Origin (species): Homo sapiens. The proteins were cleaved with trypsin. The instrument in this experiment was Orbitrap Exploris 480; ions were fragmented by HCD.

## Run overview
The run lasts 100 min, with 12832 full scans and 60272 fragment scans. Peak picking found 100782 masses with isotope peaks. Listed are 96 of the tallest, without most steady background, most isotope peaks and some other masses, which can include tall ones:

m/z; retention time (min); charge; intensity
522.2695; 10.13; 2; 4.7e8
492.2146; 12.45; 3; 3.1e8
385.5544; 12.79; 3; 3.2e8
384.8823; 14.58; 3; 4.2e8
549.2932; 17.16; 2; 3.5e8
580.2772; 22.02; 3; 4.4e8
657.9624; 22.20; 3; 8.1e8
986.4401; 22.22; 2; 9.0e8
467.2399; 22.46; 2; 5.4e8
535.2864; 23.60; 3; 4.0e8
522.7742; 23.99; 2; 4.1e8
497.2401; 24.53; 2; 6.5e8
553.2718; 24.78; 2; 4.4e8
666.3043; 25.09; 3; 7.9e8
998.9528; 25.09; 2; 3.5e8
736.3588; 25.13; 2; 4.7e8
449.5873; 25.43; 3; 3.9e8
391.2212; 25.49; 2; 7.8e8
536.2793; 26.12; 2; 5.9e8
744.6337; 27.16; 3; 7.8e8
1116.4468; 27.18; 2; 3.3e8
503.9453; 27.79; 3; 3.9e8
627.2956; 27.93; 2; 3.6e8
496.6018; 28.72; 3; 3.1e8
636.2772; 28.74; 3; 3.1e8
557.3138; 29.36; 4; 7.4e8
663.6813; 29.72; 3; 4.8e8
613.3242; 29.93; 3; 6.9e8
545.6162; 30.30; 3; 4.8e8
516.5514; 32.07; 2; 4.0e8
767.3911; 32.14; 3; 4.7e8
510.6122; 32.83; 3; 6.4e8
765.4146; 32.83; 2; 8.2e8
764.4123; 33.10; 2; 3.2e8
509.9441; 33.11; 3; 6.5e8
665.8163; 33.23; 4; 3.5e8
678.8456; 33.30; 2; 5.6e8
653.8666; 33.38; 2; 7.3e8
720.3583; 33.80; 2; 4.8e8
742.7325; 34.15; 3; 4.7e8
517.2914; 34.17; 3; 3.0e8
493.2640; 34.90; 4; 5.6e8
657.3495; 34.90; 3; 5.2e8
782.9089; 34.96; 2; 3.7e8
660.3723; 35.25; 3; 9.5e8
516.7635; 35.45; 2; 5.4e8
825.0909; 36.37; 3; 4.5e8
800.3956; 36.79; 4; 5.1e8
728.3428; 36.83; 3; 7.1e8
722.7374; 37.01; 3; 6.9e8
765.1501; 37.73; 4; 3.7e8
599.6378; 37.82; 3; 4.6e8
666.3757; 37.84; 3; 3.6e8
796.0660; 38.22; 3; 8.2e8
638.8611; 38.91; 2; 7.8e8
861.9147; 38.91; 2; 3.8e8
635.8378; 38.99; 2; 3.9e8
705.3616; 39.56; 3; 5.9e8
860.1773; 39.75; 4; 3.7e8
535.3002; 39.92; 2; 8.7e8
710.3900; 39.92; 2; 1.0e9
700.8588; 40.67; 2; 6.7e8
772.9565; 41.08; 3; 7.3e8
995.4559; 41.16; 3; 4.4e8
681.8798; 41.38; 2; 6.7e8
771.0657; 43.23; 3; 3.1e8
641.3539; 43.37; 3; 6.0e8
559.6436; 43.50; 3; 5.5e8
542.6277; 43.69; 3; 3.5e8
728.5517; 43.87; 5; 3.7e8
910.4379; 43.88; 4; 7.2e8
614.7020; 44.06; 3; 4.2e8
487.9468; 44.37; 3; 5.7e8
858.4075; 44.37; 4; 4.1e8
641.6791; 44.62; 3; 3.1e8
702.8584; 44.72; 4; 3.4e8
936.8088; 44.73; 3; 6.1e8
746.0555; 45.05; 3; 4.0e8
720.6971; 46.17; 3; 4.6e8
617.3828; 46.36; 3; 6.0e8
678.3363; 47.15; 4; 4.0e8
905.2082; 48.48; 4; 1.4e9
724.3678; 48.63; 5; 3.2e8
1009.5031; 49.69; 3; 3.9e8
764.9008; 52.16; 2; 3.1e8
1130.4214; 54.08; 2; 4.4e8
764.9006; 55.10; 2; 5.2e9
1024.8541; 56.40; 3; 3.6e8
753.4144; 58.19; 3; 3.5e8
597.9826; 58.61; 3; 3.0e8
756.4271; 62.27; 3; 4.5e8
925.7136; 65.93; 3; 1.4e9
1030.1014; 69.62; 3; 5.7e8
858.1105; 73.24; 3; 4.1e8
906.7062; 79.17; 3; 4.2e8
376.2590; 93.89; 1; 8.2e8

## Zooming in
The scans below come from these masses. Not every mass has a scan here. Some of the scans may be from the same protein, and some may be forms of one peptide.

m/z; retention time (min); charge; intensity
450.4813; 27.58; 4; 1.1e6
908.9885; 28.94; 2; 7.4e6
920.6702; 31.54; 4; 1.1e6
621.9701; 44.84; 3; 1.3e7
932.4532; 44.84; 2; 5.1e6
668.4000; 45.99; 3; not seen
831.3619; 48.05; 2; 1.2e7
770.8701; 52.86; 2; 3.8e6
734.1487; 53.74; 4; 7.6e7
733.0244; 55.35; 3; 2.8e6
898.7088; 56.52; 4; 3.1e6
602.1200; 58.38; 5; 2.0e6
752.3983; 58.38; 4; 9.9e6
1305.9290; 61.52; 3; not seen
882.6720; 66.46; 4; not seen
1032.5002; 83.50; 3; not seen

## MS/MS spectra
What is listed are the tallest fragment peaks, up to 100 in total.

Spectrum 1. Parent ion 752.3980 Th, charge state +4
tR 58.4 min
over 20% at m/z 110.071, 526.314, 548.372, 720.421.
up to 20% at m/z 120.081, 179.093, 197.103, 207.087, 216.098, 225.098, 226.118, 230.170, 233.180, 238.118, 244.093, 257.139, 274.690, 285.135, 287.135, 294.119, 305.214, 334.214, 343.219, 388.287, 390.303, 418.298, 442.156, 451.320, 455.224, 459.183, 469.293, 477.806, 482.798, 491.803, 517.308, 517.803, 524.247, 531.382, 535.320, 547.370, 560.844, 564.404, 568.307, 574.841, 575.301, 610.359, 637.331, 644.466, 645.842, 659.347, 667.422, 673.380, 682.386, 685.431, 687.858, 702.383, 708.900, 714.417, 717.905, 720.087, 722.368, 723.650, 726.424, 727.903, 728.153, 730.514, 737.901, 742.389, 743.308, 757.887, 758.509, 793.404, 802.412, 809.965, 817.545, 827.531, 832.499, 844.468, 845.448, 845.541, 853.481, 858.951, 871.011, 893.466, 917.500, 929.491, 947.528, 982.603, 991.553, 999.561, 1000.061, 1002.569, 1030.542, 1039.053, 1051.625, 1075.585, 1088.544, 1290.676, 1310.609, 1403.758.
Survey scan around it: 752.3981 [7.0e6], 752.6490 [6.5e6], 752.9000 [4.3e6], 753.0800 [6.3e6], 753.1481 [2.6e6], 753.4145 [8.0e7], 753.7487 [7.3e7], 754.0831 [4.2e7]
Possible peptides:
1. [TMTpro]-IILNSHS[Phospho]PAGSAAISQQDFHPK[TMTpro] (confidence 99%)
From: Ubiquitin carboxyl-terminal hydrolase 24 (USP24, Q9UPU5)
Ions assigned: 110.071: imm(H), 120.081: imm(F), 197.103: int. SH-28, 207.087: int. SH-18, 216.098: int. SQ, 225.098: int. SH, 226.118: int. PAG, 244.093: int. QD, 257.139: int. FH-28, 274.690: y(2)(2+), 285.135: int. FH, 287.135: int. AGSA, 305.214: whole tag, 343.219: y(3)(2+), 390.303: a(1), 418.298: b(1), 451.320: y(1), 455.224: int. PAGSAA, 459.183: int. SQQD, 482.798: b(6)-18(2+), 491.803: b(6)(2+), 526.314: b(7)-98(2+), 531.382: b(2), 548.372: y(2), 574.841: b(8)-98(2+), 575.301: b(7)(2+), 610.359: b(9)-98(2+), 637.331: y(8)-17(2+), 644.466: b(3), 645.842: y(8)(2+), 659.347: b(9)(2+), 667.422: y(3)-18, 682.386: b(11)-98(2+), 685.431: y(3), 687.858: b(10)(2+), 702.383: y(9)(2+), 717.905: b(12)-98(2+), 722.368: b(11)-18(2+), 727.903: precursor-98(4+), 728.153: precursor-98(4+) iso1, 730.514: a(4), 737.901: y(10)(2+), 757.887: b(12)-18(2+), 758.509: b(4), 793.404: b(13)-18(2+), 802.412: b(13)(2+), 809.965: b(14)-98(2+), 817.545: a(5), 827.531: b(5)-18, 832.499: y(4), 845.448: y(13)(2+), 845.541: b(5), 853.481: b(15)-98(2+), 858.951: b(14)(2+), 893.466: b(15)-18(2+), 929.491: y(15)(2+), 947.528: y(5), 982.603: b(6), 1039.053: b(18)-98(2+), 1051.625: b(7)-98, 1075.585: y(6), 1290.676: y(8), 1403.758: y(9)

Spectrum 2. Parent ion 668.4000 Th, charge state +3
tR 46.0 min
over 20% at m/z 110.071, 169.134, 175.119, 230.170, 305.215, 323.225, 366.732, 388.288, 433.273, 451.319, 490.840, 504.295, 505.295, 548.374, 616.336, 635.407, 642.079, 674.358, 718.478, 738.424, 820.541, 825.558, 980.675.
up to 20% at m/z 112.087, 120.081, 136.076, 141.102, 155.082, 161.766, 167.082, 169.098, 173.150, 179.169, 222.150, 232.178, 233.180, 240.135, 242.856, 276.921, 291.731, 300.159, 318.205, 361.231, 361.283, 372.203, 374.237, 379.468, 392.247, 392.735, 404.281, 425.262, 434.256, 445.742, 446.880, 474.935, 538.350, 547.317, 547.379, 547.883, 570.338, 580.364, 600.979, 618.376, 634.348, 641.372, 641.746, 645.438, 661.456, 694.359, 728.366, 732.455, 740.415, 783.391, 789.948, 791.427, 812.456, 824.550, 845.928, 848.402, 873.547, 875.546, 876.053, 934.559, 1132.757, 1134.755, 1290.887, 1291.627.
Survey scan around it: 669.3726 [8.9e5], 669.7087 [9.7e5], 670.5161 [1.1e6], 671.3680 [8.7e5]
Possible peptides:
1. [TMTpro]-QNS[Phospho]PVLPK[TMTpro]K[TMTpro] (confidence 99%)
From: Ubiquitin carboxyl-terminal hydrolase 24 (USP24, Q9UPU5)
Ions assigned: 305.215: whole tag, 433.273: b(1), 451.319: y(1), 490.840: y(3)(2+), 547.317: b(2), 547.379: y(4)(2+), 547.883: y(4)(2+) iso1, 616.336: b(3)-98, 645.438: y(6)(2+), 812.456: b(5)-98, 980.675: y(3)

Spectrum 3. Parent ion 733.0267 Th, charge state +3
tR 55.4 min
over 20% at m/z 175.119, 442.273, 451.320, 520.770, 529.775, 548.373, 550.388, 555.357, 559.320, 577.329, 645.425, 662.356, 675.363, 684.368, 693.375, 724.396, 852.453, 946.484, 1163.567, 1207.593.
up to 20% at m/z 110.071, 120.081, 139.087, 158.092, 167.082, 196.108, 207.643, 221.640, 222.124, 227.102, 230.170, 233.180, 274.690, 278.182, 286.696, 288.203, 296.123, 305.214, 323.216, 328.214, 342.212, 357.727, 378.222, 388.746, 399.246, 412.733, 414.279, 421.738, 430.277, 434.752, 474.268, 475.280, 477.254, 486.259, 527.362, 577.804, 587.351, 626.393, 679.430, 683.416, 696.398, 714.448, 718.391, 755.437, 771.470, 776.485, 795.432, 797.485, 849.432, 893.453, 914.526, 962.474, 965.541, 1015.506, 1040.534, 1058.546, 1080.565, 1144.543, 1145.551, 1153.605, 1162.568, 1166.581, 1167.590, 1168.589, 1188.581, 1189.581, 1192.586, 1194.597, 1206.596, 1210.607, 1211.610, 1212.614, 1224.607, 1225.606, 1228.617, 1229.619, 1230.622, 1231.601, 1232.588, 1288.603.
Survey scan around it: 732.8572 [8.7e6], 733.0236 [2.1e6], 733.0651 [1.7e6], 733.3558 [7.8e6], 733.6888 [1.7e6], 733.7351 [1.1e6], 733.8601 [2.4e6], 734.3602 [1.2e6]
Possible peptides:
1. [TMTpro]-HLQQGSES[Phospho]PMMIGELR (confidence 60%)
2. [TMTpro]-HLQQGS[Phospho]ESPMMIGELR (confidence 30%)
The site of the modification is ambiguous.
From: Ubiquitin carboxyl-terminal hydrolase 24 (USP24, Q9UPU5)
Ions assigned (top candidate): 110.071: imm(H), 158.092: y(1)-17, 175.119: y(1), 221.640: b(1)(2+), 278.182: b(2)(2+), 288.203: y(2), 305.214: whole tag, 342.212: b(3)(2+), 414.279: a(1), 434.752: b(5)(2+), 442.273: b(1), 474.268: y(4), 527.362: a(2), 555.357: b(2), 587.351: y(5), 683.416: b(3), 718.391: y(6), 849.432: y(7), 946.484: y(8), 1015.506: y(9)-98, 1144.543: y(10)-98, 1145.551: y(10)-98 iso1, 1288.603: y(12)-98

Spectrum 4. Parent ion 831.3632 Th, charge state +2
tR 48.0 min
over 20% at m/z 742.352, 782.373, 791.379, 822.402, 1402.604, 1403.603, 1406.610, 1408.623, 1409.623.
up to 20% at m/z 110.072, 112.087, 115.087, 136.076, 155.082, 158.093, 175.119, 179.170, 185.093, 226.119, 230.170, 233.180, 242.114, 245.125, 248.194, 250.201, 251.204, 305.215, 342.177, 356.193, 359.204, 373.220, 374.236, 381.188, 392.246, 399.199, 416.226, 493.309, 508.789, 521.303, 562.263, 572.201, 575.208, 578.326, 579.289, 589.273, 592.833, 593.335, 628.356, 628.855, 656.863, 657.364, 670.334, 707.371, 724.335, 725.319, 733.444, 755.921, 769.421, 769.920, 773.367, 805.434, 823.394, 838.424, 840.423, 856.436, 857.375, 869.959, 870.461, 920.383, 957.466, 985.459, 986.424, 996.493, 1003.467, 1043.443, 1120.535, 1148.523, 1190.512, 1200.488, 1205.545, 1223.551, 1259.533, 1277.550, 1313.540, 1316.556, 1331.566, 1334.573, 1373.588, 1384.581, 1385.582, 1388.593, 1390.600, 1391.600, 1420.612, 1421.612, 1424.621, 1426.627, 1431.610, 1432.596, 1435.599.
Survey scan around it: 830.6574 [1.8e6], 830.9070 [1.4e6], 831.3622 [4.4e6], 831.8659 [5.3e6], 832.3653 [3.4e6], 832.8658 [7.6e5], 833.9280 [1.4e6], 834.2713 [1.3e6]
Possible peptides:
1. [TMTpro]-S[Phospho]FGEDYYGPSR (confidence 99%)
From: Dual specificity protein kinase CLK3 (CLK3, P49761)
Ions assigned: 112.087: imm(R-17), 136.076: imm(Y), 158.093: y(1)-17, 175.119: y(1), 242.114: int. GPS, 245.125: y(2)-17, 305.215: whole tag, 342.177: y(3)-17, 359.204: y(3), 399.199: y(4)-17, 416.226: y(4), 521.303: b(2)-98, 562.263: y(5)-17, 578.326: b(3)-98, 579.289: y(5), 707.371: b(4)-98, 724.335: y(6)-18, 725.319: y(6)-17, 742.352: y(6), 782.373: precursor-98(2+), 822.402: b(5)-98, 857.375: y(7), 985.459: b(6)-98, 986.424: y(8), 1043.443: y(9), 1148.523: b(7)-98, 1190.512: y(10), 1205.545: b(8)-98

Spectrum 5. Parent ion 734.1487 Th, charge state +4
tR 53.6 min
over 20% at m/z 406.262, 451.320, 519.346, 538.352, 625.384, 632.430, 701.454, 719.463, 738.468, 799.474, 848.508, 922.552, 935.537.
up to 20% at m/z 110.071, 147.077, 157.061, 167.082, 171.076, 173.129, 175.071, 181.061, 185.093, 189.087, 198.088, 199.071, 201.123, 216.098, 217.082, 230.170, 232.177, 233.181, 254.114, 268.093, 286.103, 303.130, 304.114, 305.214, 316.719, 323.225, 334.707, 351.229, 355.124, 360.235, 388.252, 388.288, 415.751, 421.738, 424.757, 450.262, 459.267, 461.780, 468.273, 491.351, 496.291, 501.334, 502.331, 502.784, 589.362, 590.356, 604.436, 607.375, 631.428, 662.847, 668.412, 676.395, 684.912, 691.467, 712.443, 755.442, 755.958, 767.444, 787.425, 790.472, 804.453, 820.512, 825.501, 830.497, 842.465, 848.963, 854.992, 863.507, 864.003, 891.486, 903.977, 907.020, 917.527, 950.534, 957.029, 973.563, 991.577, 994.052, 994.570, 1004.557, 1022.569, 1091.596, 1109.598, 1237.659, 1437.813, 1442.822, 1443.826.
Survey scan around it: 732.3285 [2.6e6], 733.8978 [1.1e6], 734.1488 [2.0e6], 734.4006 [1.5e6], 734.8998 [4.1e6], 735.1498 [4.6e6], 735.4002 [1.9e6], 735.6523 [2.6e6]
Possible peptides:
1. [TMTpro]-TLLSESSSQSSK[TMTpro]S[Phospho]PSLSSK[TMTpro] with an M+1 precursor (confidence 99%)
From: Ubiquitin carboxyl-terminal hydrolase 24 (USP24, Q9UPU5)
Ions assigned: 147.077: int. SS-28, 157.061: int. SS-18, 167.082: int. PS-18, 173.129: int. LS-28, 175.071: int. SS, 185.093: int. PS, 189.087: int. SE-28, 198.088: int. SQ-18, 199.071: int. SE-18, 201.123: int. LS, 216.098: int. SQ, 217.082: int. SE, 286.103: int. SES-18, 303.130: int. SSQ, 304.114: int. SES, 305.214: whole tag, 406.262: b(1), 451.320: y(1), 461.780: y(6)(2+), 491.351: a(2), 496.291: y(7)-98(2+), 501.334: b(2)-18, 519.346: b(2), 538.352: y(2), 604.436: a(3), 607.375: y(3)-18, 625.384: y(3), 632.430: b(3), 691.467: a(4), 701.454: b(4)-18, 712.443: y(8)-98(2+), 719.463: b(4), 738.468: y(4), 755.958: y(9)-98(2+), 799.474: y(10)-98(2+), 820.512: a(5), 825.501: y(5), 830.497: b(5)-18, 848.508: b(5), 863.507: y(11)-98(2+), 864.003: y(11)-98(2+) iso1, 903.977: y(11)-17(2+), 907.020: y(12)-98(2+), 917.527: b(6)-18, 922.552: y(6), 935.537: b(6), 950.534: y(13)-98(2+), 957.029: b(13)-98(2+), 991.577: y(7)-98, 994.052: y(14)-98(2+), 994.570: a(7), 1004.557: b(7)-18, 1022.569: b(7), 1091.596: b(8)-18, 1109.598: b(8), 1237.659: b(9)

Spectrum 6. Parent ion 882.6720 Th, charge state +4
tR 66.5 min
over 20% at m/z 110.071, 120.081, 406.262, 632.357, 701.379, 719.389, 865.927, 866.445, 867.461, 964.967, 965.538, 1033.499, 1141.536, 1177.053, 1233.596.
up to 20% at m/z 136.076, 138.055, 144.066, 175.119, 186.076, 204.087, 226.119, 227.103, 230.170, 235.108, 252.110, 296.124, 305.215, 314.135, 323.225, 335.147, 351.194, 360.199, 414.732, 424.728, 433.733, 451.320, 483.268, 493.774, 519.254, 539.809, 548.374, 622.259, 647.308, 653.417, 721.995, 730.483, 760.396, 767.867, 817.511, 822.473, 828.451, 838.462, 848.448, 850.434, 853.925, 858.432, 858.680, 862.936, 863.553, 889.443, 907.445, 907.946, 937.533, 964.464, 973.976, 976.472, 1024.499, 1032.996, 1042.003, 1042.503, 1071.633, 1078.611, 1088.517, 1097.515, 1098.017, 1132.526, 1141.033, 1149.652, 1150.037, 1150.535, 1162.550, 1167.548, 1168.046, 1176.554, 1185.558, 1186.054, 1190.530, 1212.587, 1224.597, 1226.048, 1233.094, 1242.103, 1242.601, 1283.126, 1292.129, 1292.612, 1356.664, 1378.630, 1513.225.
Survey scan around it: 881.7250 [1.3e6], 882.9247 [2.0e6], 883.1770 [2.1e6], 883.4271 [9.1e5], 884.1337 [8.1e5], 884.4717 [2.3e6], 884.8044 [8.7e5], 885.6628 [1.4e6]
Possible peptides:
1. [TMTpro]-TPESFVLASEHNT[Phospho]PVRSEWSELQSQER (confidence 99%)
From: Tyrosine-protein phosphatase non-receptor type 12 (PTPN12, Q05209)
Ions assigned: 110.071: imm(H), 120.081: imm(F), 175.119: y(1), 227.103: int. PE, 235.108: int. SF, 252.110: int. HN, 296.124: int. PES-18, 305.215: whole tag, 314.135: int. PES, 406.262: b(1), 519.254: y(4), 632.357: b(3), 647.308: y(5), 701.379: b(4)-18, 719.389: b(4), 760.396: y(6), 767.867: y(12)(2+), 848.448: b(5)-18, 850.434: b(13)-98(2+), 865.927: y(14)(2+), 889.443: y(7), 907.445: y(15)-98(2+), 907.946: y(15)-98(2+) iso1, 964.464: y(16)-98(2+), 964.967: y(16)-98(2+) iso1, 976.472: y(8), 1032.996: y(17)-98(2+), 1033.499: y(17)-98(2+) iso1, 1078.611: b(7), 1097.515: y(18)-98(2+), 1098.017: y(18)-98(2+) iso1, 1141.033: y(19)-98(2+), 1141.536: y(19)-98(2+) iso1, 1149.652: b(8), 1162.550: y(9), 1176.554: y(20)-98(2+), 1233.094: y(21)-98(2+), 1378.630: y(11)

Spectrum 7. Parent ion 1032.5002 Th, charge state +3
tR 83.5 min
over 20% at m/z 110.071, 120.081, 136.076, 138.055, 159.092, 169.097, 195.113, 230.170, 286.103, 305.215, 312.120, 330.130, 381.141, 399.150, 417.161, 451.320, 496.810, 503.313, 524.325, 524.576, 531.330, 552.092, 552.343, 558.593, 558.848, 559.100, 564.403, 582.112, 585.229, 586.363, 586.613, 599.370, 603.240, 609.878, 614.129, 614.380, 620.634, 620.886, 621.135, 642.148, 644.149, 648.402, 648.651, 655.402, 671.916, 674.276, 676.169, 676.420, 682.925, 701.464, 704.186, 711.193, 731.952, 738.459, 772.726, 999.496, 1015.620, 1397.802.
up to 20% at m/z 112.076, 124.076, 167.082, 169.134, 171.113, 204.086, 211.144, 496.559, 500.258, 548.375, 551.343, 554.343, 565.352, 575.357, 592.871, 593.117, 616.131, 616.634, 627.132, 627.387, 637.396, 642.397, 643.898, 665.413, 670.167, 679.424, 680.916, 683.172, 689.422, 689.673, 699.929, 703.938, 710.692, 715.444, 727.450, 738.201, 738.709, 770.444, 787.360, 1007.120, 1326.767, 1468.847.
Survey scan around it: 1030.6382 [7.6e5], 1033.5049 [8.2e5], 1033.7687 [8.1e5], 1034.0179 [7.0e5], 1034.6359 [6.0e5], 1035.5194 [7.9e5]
Possible peptides:
1. [Acetyl]-ATDSWALAVDEQEAAAES[Phospho]LSNLHLK[TMTpro] (confidence 95%)
From: ATP-dependent RNA helicase DDX19B (DDX19B, Q9UMR2)
Ions assigned: 110.071: imm(H), 159.092: imm(W), 305.215: whole tag, 312.120: b(3)-18, 330.130: b(3), 399.150: b(4)-18, 417.161: b(4), 451.320: y(1), 564.403: y(2), 585.229: b(5)-18, 599.370: y(8)-98(2+), 603.240: b(5), 674.276: b(6), 701.464: y(3), 770.444: y(12)-98(2+), 787.360: b(7), 1015.620: y(6), 1326.767: y(9)-98, 1397.802: y(10)-98, 1468.847: y(11)-98

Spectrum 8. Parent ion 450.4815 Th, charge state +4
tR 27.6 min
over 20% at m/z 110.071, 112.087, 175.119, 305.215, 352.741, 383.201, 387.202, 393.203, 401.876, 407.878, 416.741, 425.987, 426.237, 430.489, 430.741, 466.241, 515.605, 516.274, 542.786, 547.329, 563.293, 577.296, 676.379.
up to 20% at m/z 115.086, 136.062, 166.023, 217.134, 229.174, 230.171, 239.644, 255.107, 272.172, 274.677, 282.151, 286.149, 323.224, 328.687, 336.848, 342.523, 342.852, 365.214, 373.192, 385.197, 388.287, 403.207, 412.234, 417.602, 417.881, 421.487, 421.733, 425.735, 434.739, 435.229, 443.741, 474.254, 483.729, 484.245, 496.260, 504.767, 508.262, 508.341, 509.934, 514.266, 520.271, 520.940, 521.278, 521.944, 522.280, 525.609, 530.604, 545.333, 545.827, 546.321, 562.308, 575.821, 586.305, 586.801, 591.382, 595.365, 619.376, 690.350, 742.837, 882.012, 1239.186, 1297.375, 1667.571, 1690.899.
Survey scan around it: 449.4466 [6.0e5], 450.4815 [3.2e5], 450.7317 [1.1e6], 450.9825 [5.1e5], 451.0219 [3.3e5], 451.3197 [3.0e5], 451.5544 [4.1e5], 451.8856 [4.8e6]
Possible peptides:
1. [TMTpro]-SRS[Phospho]HDRLPYQR (confidence 80%)
2. [TMTpro]-S[Phospho]RSHDRLPYQR (confidence 15%)
The site of the modification is ambiguous.
From: Dual specificity protein kinase CLK3 (CLK3, P49761)
Ions assigned (top candidate): 110.071: imm(H), 112.087: imm(R-17), 175.119: y(1), 274.677: b(2)(2+), 282.151: y(4)(2+), 286.149: y(2)-17, 305.215: whole tag, 416.741: y(6)(2+), 425.987: precursor-98(4+), 426.237: precursor-98(4+) iso1, 435.229: b(5)-98(2+), 466.241: y(3), 474.254: y(7)(2+), 522.280: int. HDRL, 542.786: y(8)(2+), 563.293: y(4), 577.296: y(9)-98(2+), 676.379: y(5)

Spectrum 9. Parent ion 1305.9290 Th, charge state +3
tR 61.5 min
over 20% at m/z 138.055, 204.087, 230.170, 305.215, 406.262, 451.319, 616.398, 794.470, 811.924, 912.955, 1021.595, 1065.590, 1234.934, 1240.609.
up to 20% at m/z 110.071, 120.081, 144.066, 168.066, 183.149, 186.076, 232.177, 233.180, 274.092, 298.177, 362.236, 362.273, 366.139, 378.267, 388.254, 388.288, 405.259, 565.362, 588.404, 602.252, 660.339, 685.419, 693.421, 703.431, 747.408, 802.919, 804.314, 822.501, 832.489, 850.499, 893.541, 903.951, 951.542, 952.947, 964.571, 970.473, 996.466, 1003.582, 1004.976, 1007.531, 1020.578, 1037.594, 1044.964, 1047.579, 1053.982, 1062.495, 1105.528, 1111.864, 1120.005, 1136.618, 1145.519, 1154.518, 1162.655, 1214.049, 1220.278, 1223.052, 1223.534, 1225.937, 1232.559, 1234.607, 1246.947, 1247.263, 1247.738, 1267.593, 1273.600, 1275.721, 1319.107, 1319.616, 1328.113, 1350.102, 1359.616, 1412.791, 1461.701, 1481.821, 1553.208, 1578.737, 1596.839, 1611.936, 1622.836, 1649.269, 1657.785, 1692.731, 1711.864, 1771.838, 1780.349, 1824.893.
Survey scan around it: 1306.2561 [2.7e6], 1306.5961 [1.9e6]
Possible peptides:
1. [TMTpro]-TPLSFTNPLHS[Phospho]DDS[Phospho]DSDERNSDGAVTQNK[TMTpro] (confidence 80%)
2. [TMTpro]-TPLSFTNPLHS[Phospho]DDSDS[Phospho]DERNSDGAVTQNK[TMTpro] (confidence 15%)
The site of the modification is ambiguous.
From: Tyrosine-protein phosphatase non-receptor type 12 (PTPN12, Q05209)
Ions assigned (top candidate): 110.071: imm(H), 120.081: imm(F), 298.177: int. PLS, 305.215: whole tag, 378.267: a(1), 406.262: b(1), 451.319: y(1), 565.362: y(2), 588.404: a(3), 616.398: b(3), 660.339: y(10)-18(2+), 685.419: b(4)-18, 693.421: y(3), 703.431: b(4), 747.408: y(11)(2+), 794.470: y(4), 802.919: y(12)-18(2+), 811.924: y(12)(2+), 822.501: a(5), 832.489: b(5)-18, 850.499: b(5), 893.541: y(5), 903.951: y(14)-18(2+), 912.955: y(14)(2+), 951.542: b(6), 964.571: y(6), 970.473: y(15)(2+), 1003.582: y(7)-18, 1004.976: y(16)-98(2+), 1021.595: y(7), 1037.594: a(7), 1044.964: y(16)-18(2+), 1047.579: b(7)-18, 1053.982: y(16)(2+), 1062.495: y(17)-98(2+), 1065.590: b(7), 1120.005: y(18)-98(2+), 1136.618: y(8), 1162.655: b(8), 1247.738: a(9), 1275.721: b(9), 1412.791: b(10), 1481.821: b(11)-98, 1596.839: b(12)-98, 1622.836: y(12), 1711.864: b(13)-98, 1824.893: y(14)

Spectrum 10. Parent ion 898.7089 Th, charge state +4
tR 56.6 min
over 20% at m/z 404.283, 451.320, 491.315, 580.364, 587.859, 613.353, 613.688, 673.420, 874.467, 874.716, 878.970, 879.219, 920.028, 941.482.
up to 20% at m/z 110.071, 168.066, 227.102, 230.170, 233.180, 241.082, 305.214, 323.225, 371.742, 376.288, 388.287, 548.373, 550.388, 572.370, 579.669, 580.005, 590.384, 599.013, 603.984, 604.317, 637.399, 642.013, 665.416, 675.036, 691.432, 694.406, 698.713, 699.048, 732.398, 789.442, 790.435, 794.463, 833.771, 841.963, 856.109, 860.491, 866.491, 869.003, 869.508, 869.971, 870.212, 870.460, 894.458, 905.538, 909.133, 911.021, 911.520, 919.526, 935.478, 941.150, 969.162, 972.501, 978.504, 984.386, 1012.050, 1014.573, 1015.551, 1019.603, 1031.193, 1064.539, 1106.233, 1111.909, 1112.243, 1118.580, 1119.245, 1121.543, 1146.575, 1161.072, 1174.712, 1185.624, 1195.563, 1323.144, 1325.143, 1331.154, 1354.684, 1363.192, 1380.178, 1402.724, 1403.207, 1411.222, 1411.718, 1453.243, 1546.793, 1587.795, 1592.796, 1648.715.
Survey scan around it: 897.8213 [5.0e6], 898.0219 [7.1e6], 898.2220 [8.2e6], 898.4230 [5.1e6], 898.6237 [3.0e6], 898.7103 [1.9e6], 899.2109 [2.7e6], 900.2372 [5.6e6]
Possible peptides:
1. [TMTpro]-VSVTPPEES[Phospho]QNSDTPPRPDRLPLDEK[TMTpro] (confidence 50%)
2. [TMTpro]-VSVTPPEESQNS[Phospho]DTPPRPDRLPLDEK[TMTpro] (confidence 30%)
The site of the modification is ambiguous.
From: Tyrosine-protein phosphatase non-receptor type 12 (PTPN12, Q05209)
Ions assigned (top candidate): 305.214: whole tag, 376.288: a(1), 404.283: b(1), 451.320: y(1), 491.315: b(2), 572.370: b(3)-18, 579.669: y(12)(3+), 580.005: y(12)(3+) iso1, 580.364: y(2), 587.859: y(7)(2+), 590.384: b(3), 613.353: y(13)(3+), 613.688: y(13)(3+) iso1, 673.420: b(4)-18, 691.432: b(4), 860.491: y(12)-17(2+), 869.003: y(12)(2+), 869.508: y(12)(2+) iso1, 894.458: precursor-17(4+), 911.021: y(13)-17(2+), 911.520: y(13)-17(2+) iso1, 919.526: y(13)(2+), 920.028: y(13)(2+) iso1, 1012.050: y(15)-17(2+), 1014.573: b(7), 1174.712: y(7)

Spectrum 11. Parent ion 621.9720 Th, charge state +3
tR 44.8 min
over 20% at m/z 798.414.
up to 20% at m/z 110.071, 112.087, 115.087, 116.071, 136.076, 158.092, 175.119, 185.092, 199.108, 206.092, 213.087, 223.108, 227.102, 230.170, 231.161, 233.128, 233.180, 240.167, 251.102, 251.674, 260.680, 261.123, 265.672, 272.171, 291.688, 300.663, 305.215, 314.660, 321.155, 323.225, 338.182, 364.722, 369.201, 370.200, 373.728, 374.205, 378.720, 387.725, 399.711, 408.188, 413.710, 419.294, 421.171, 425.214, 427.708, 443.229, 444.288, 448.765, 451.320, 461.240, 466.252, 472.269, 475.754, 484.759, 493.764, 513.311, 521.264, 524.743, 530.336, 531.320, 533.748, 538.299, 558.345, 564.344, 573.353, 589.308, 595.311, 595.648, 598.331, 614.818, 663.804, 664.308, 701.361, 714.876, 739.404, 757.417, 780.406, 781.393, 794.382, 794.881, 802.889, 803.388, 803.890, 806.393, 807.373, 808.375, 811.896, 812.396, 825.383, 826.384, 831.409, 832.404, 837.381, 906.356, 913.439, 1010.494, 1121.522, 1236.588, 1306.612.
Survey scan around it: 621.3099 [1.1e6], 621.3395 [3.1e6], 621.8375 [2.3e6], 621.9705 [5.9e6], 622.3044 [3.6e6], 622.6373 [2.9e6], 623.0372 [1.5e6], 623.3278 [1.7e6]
Possible peptides:
1. [TMTpro]-RS[Phospho]PEPDPYLSYR (confidence 99%)
From: Dual specificity protein kinase CLK3 (CLK3, P49761)
Ions assigned: 112.087: imm(R-17), 136.076: imm(Y), 158.092: y(1)-17, 175.119: y(1), 185.092: int. PD-28, 199.108: int. PE-28, 213.087: int. PD, 223.108: int. SY-28, 227.102: int. PE, 231.161: b(1)(2+), 233.128: int. PY-28, 251.102: int. SY, 261.123: int. PY, 265.672: b(2)-98(2+), 305.215: whole tag, 314.660: b(2)(2+), 321.155: y(2)-17, 338.182: y(2), 374.205: int. PYL, 378.720: b(4)-98(2+), 399.711: y(6)(2+), 408.188: y(3)-17, 425.214: y(3), 427.708: b(4)(2+), 461.240: int. PYLS, 484.759: b(6)-98(2+), 524.743: b(6)-18(2+), 530.336: b(2)-98, 533.748: b(6)(2+), 538.299: y(4), 589.308: precursor-98(3+), 614.818: b(8)-98(2+), 663.804: b(8)(2+), 664.308: b(8)(2+) iso1, 701.361: y(5), 714.876: b(10)-98(2+), 780.406: y(6)-18, 781.393: y(6)-17, 798.414: y(6), 837.381: b(4)-17, 913.439: y(7), 1010.494: y(8), 1121.522: y(9)-18, 1236.588: y(10)

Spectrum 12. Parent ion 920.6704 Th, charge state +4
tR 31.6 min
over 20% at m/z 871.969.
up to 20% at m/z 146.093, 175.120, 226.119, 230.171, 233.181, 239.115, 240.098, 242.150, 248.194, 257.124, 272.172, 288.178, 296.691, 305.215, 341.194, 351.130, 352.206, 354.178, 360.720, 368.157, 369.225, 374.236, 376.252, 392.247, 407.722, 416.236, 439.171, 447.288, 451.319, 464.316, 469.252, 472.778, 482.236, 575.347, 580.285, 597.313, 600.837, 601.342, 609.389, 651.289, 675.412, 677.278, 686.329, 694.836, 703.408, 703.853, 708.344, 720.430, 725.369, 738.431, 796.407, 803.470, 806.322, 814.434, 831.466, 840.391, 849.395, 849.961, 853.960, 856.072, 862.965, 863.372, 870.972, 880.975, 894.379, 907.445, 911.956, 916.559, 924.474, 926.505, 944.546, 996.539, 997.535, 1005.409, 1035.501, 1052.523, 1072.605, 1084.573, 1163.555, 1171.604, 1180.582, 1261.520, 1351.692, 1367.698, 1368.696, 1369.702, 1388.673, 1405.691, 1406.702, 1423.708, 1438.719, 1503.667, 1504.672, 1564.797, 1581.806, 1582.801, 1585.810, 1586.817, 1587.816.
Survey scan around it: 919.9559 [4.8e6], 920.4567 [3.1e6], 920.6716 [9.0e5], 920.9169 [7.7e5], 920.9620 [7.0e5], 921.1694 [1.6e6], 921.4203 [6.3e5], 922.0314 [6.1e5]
Possible peptides:
1. [TMTpro]-AAQQQLQQDSGGGGGGGGTGC[Carbamidomethyl]PQQQQAQQQS[Phospho]PR (confidence 99%)
From: Homeobox protein Nkx-2.1 (NKX2-1, P43699)
Ions assigned: 175.120: y(1), 272.172: y(2), 305.215: whole tag, 341.194: y(3)-98, 354.178: int. PQQ, 376.252: b(1), 439.171: y(3), 447.288: b(2), 469.252: y(4)-98, 482.236: int. PQQQ, 575.347: b(3), 597.313: y(5)-98, 675.412: a(4), 677.278: y(5)-18, 703.408: b(4), 725.369: y(6)-98, 796.407: y(7)-98, 803.470: a(5), 806.322: y(6)-17, 814.434: b(5)-17, 831.466: b(5), 894.379: y(7), 916.559: a(6), 924.474: y(8)-98, 944.546: b(6), 1005.409: y(8)-17, 1052.523: y(9)-98, 1072.605: b(7), 1180.582: y(10)-98, 1261.520: y(10)-17, 1405.691: y(12)-98, 1406.702: y(12)-98 iso1, 1503.667: y(12), 1504.672: y(12) iso1

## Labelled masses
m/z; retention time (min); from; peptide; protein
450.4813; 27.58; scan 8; [TMTpro]-SRS[Phospho]HDRLPYQR (site uncertain); CLK3
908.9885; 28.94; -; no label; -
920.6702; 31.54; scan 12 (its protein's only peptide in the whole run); [TMTpro]-AAQQQLQQDSGGGGGGGGTGC[Carbamidomethyl]PQQQQAQQQS[Phospho]PR; NKX2-1 (rests on one peptide)
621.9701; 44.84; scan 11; [TMTpro]-RS[Phospho]PEPDPYLSYR; CLK3
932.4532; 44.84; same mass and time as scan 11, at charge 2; [TMTpro]-RS[Phospho]PEPDPYLSYR; CLK3
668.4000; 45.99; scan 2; [TMTpro]-QNS[Phospho]PVLPK[TMTpro]K[TMTpro]; USP24
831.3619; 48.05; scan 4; [TMTpro]-S[Phospho]FGEDYYGPSR; CLK3
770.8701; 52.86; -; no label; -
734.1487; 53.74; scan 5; [TMTpro]-TLLSESSSQSSK[TMTpro]S[Phospho]PSLSSK[TMTpro] with an M+1 precursor; USP24
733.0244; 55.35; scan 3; [TMTpro]-HLQQGSES[Phospho]PMMIGELR (site uncertain); USP24
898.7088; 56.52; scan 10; [TMTpro]-VSVTPPEES[Phospho]QNSDTPPRPDRLPLDEK[TMTpro] (site uncertain); PTPN12
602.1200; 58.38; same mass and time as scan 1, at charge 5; [TMTpro]-IILNSHS[Phospho]PAGSAAISQQDFHPK[TMTpro]; USP24
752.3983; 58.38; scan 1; [TMTpro]-IILNSHS[Phospho]PAGSAAISQQDFHPK[TMTpro]; USP24
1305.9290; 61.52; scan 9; [TMTpro]-TPLSFTNPLHS[Phospho]DDS[Phospho]DSDERNSDGAVTQNK[TMTpro] (site uncertain); PTPN12
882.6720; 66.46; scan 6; [TMTpro]-TPESFVLASEHNT[Phospho]PVRSEWSELQSQER; PTPN12
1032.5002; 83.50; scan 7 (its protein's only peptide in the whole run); [Acetyl]-ATDSWALAVDEQEAAAES[Phospho]LSNLHLK[TMTpro]; DDX19B (rests on one peptide)

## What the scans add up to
- Scans 1, 2, 3 and 5: 4 peptides of Ubiquitin carboxyl-terminal hydrolase 24 (USP24, Q9UPU5). These scans cover residues 1129-1147, 1606-1627, 2045-2053 and 2597-2612 of its 2620 residues.
- Scans 4, 8 and 11: 3 peptides of Dual specificity protein kinase CLK3 (CLK3, P49761). These scans cover residues 8-19, 49-59 and 78-88 of its 490 residues.
- Scans 6, 9 and 10: 3 peptides of Tyrosine-protein phosphatase non-receptor type 12 (PTPN12, Q05209). These scans cover residues 506-531, 593-621 and 681-707 of its 780 residues.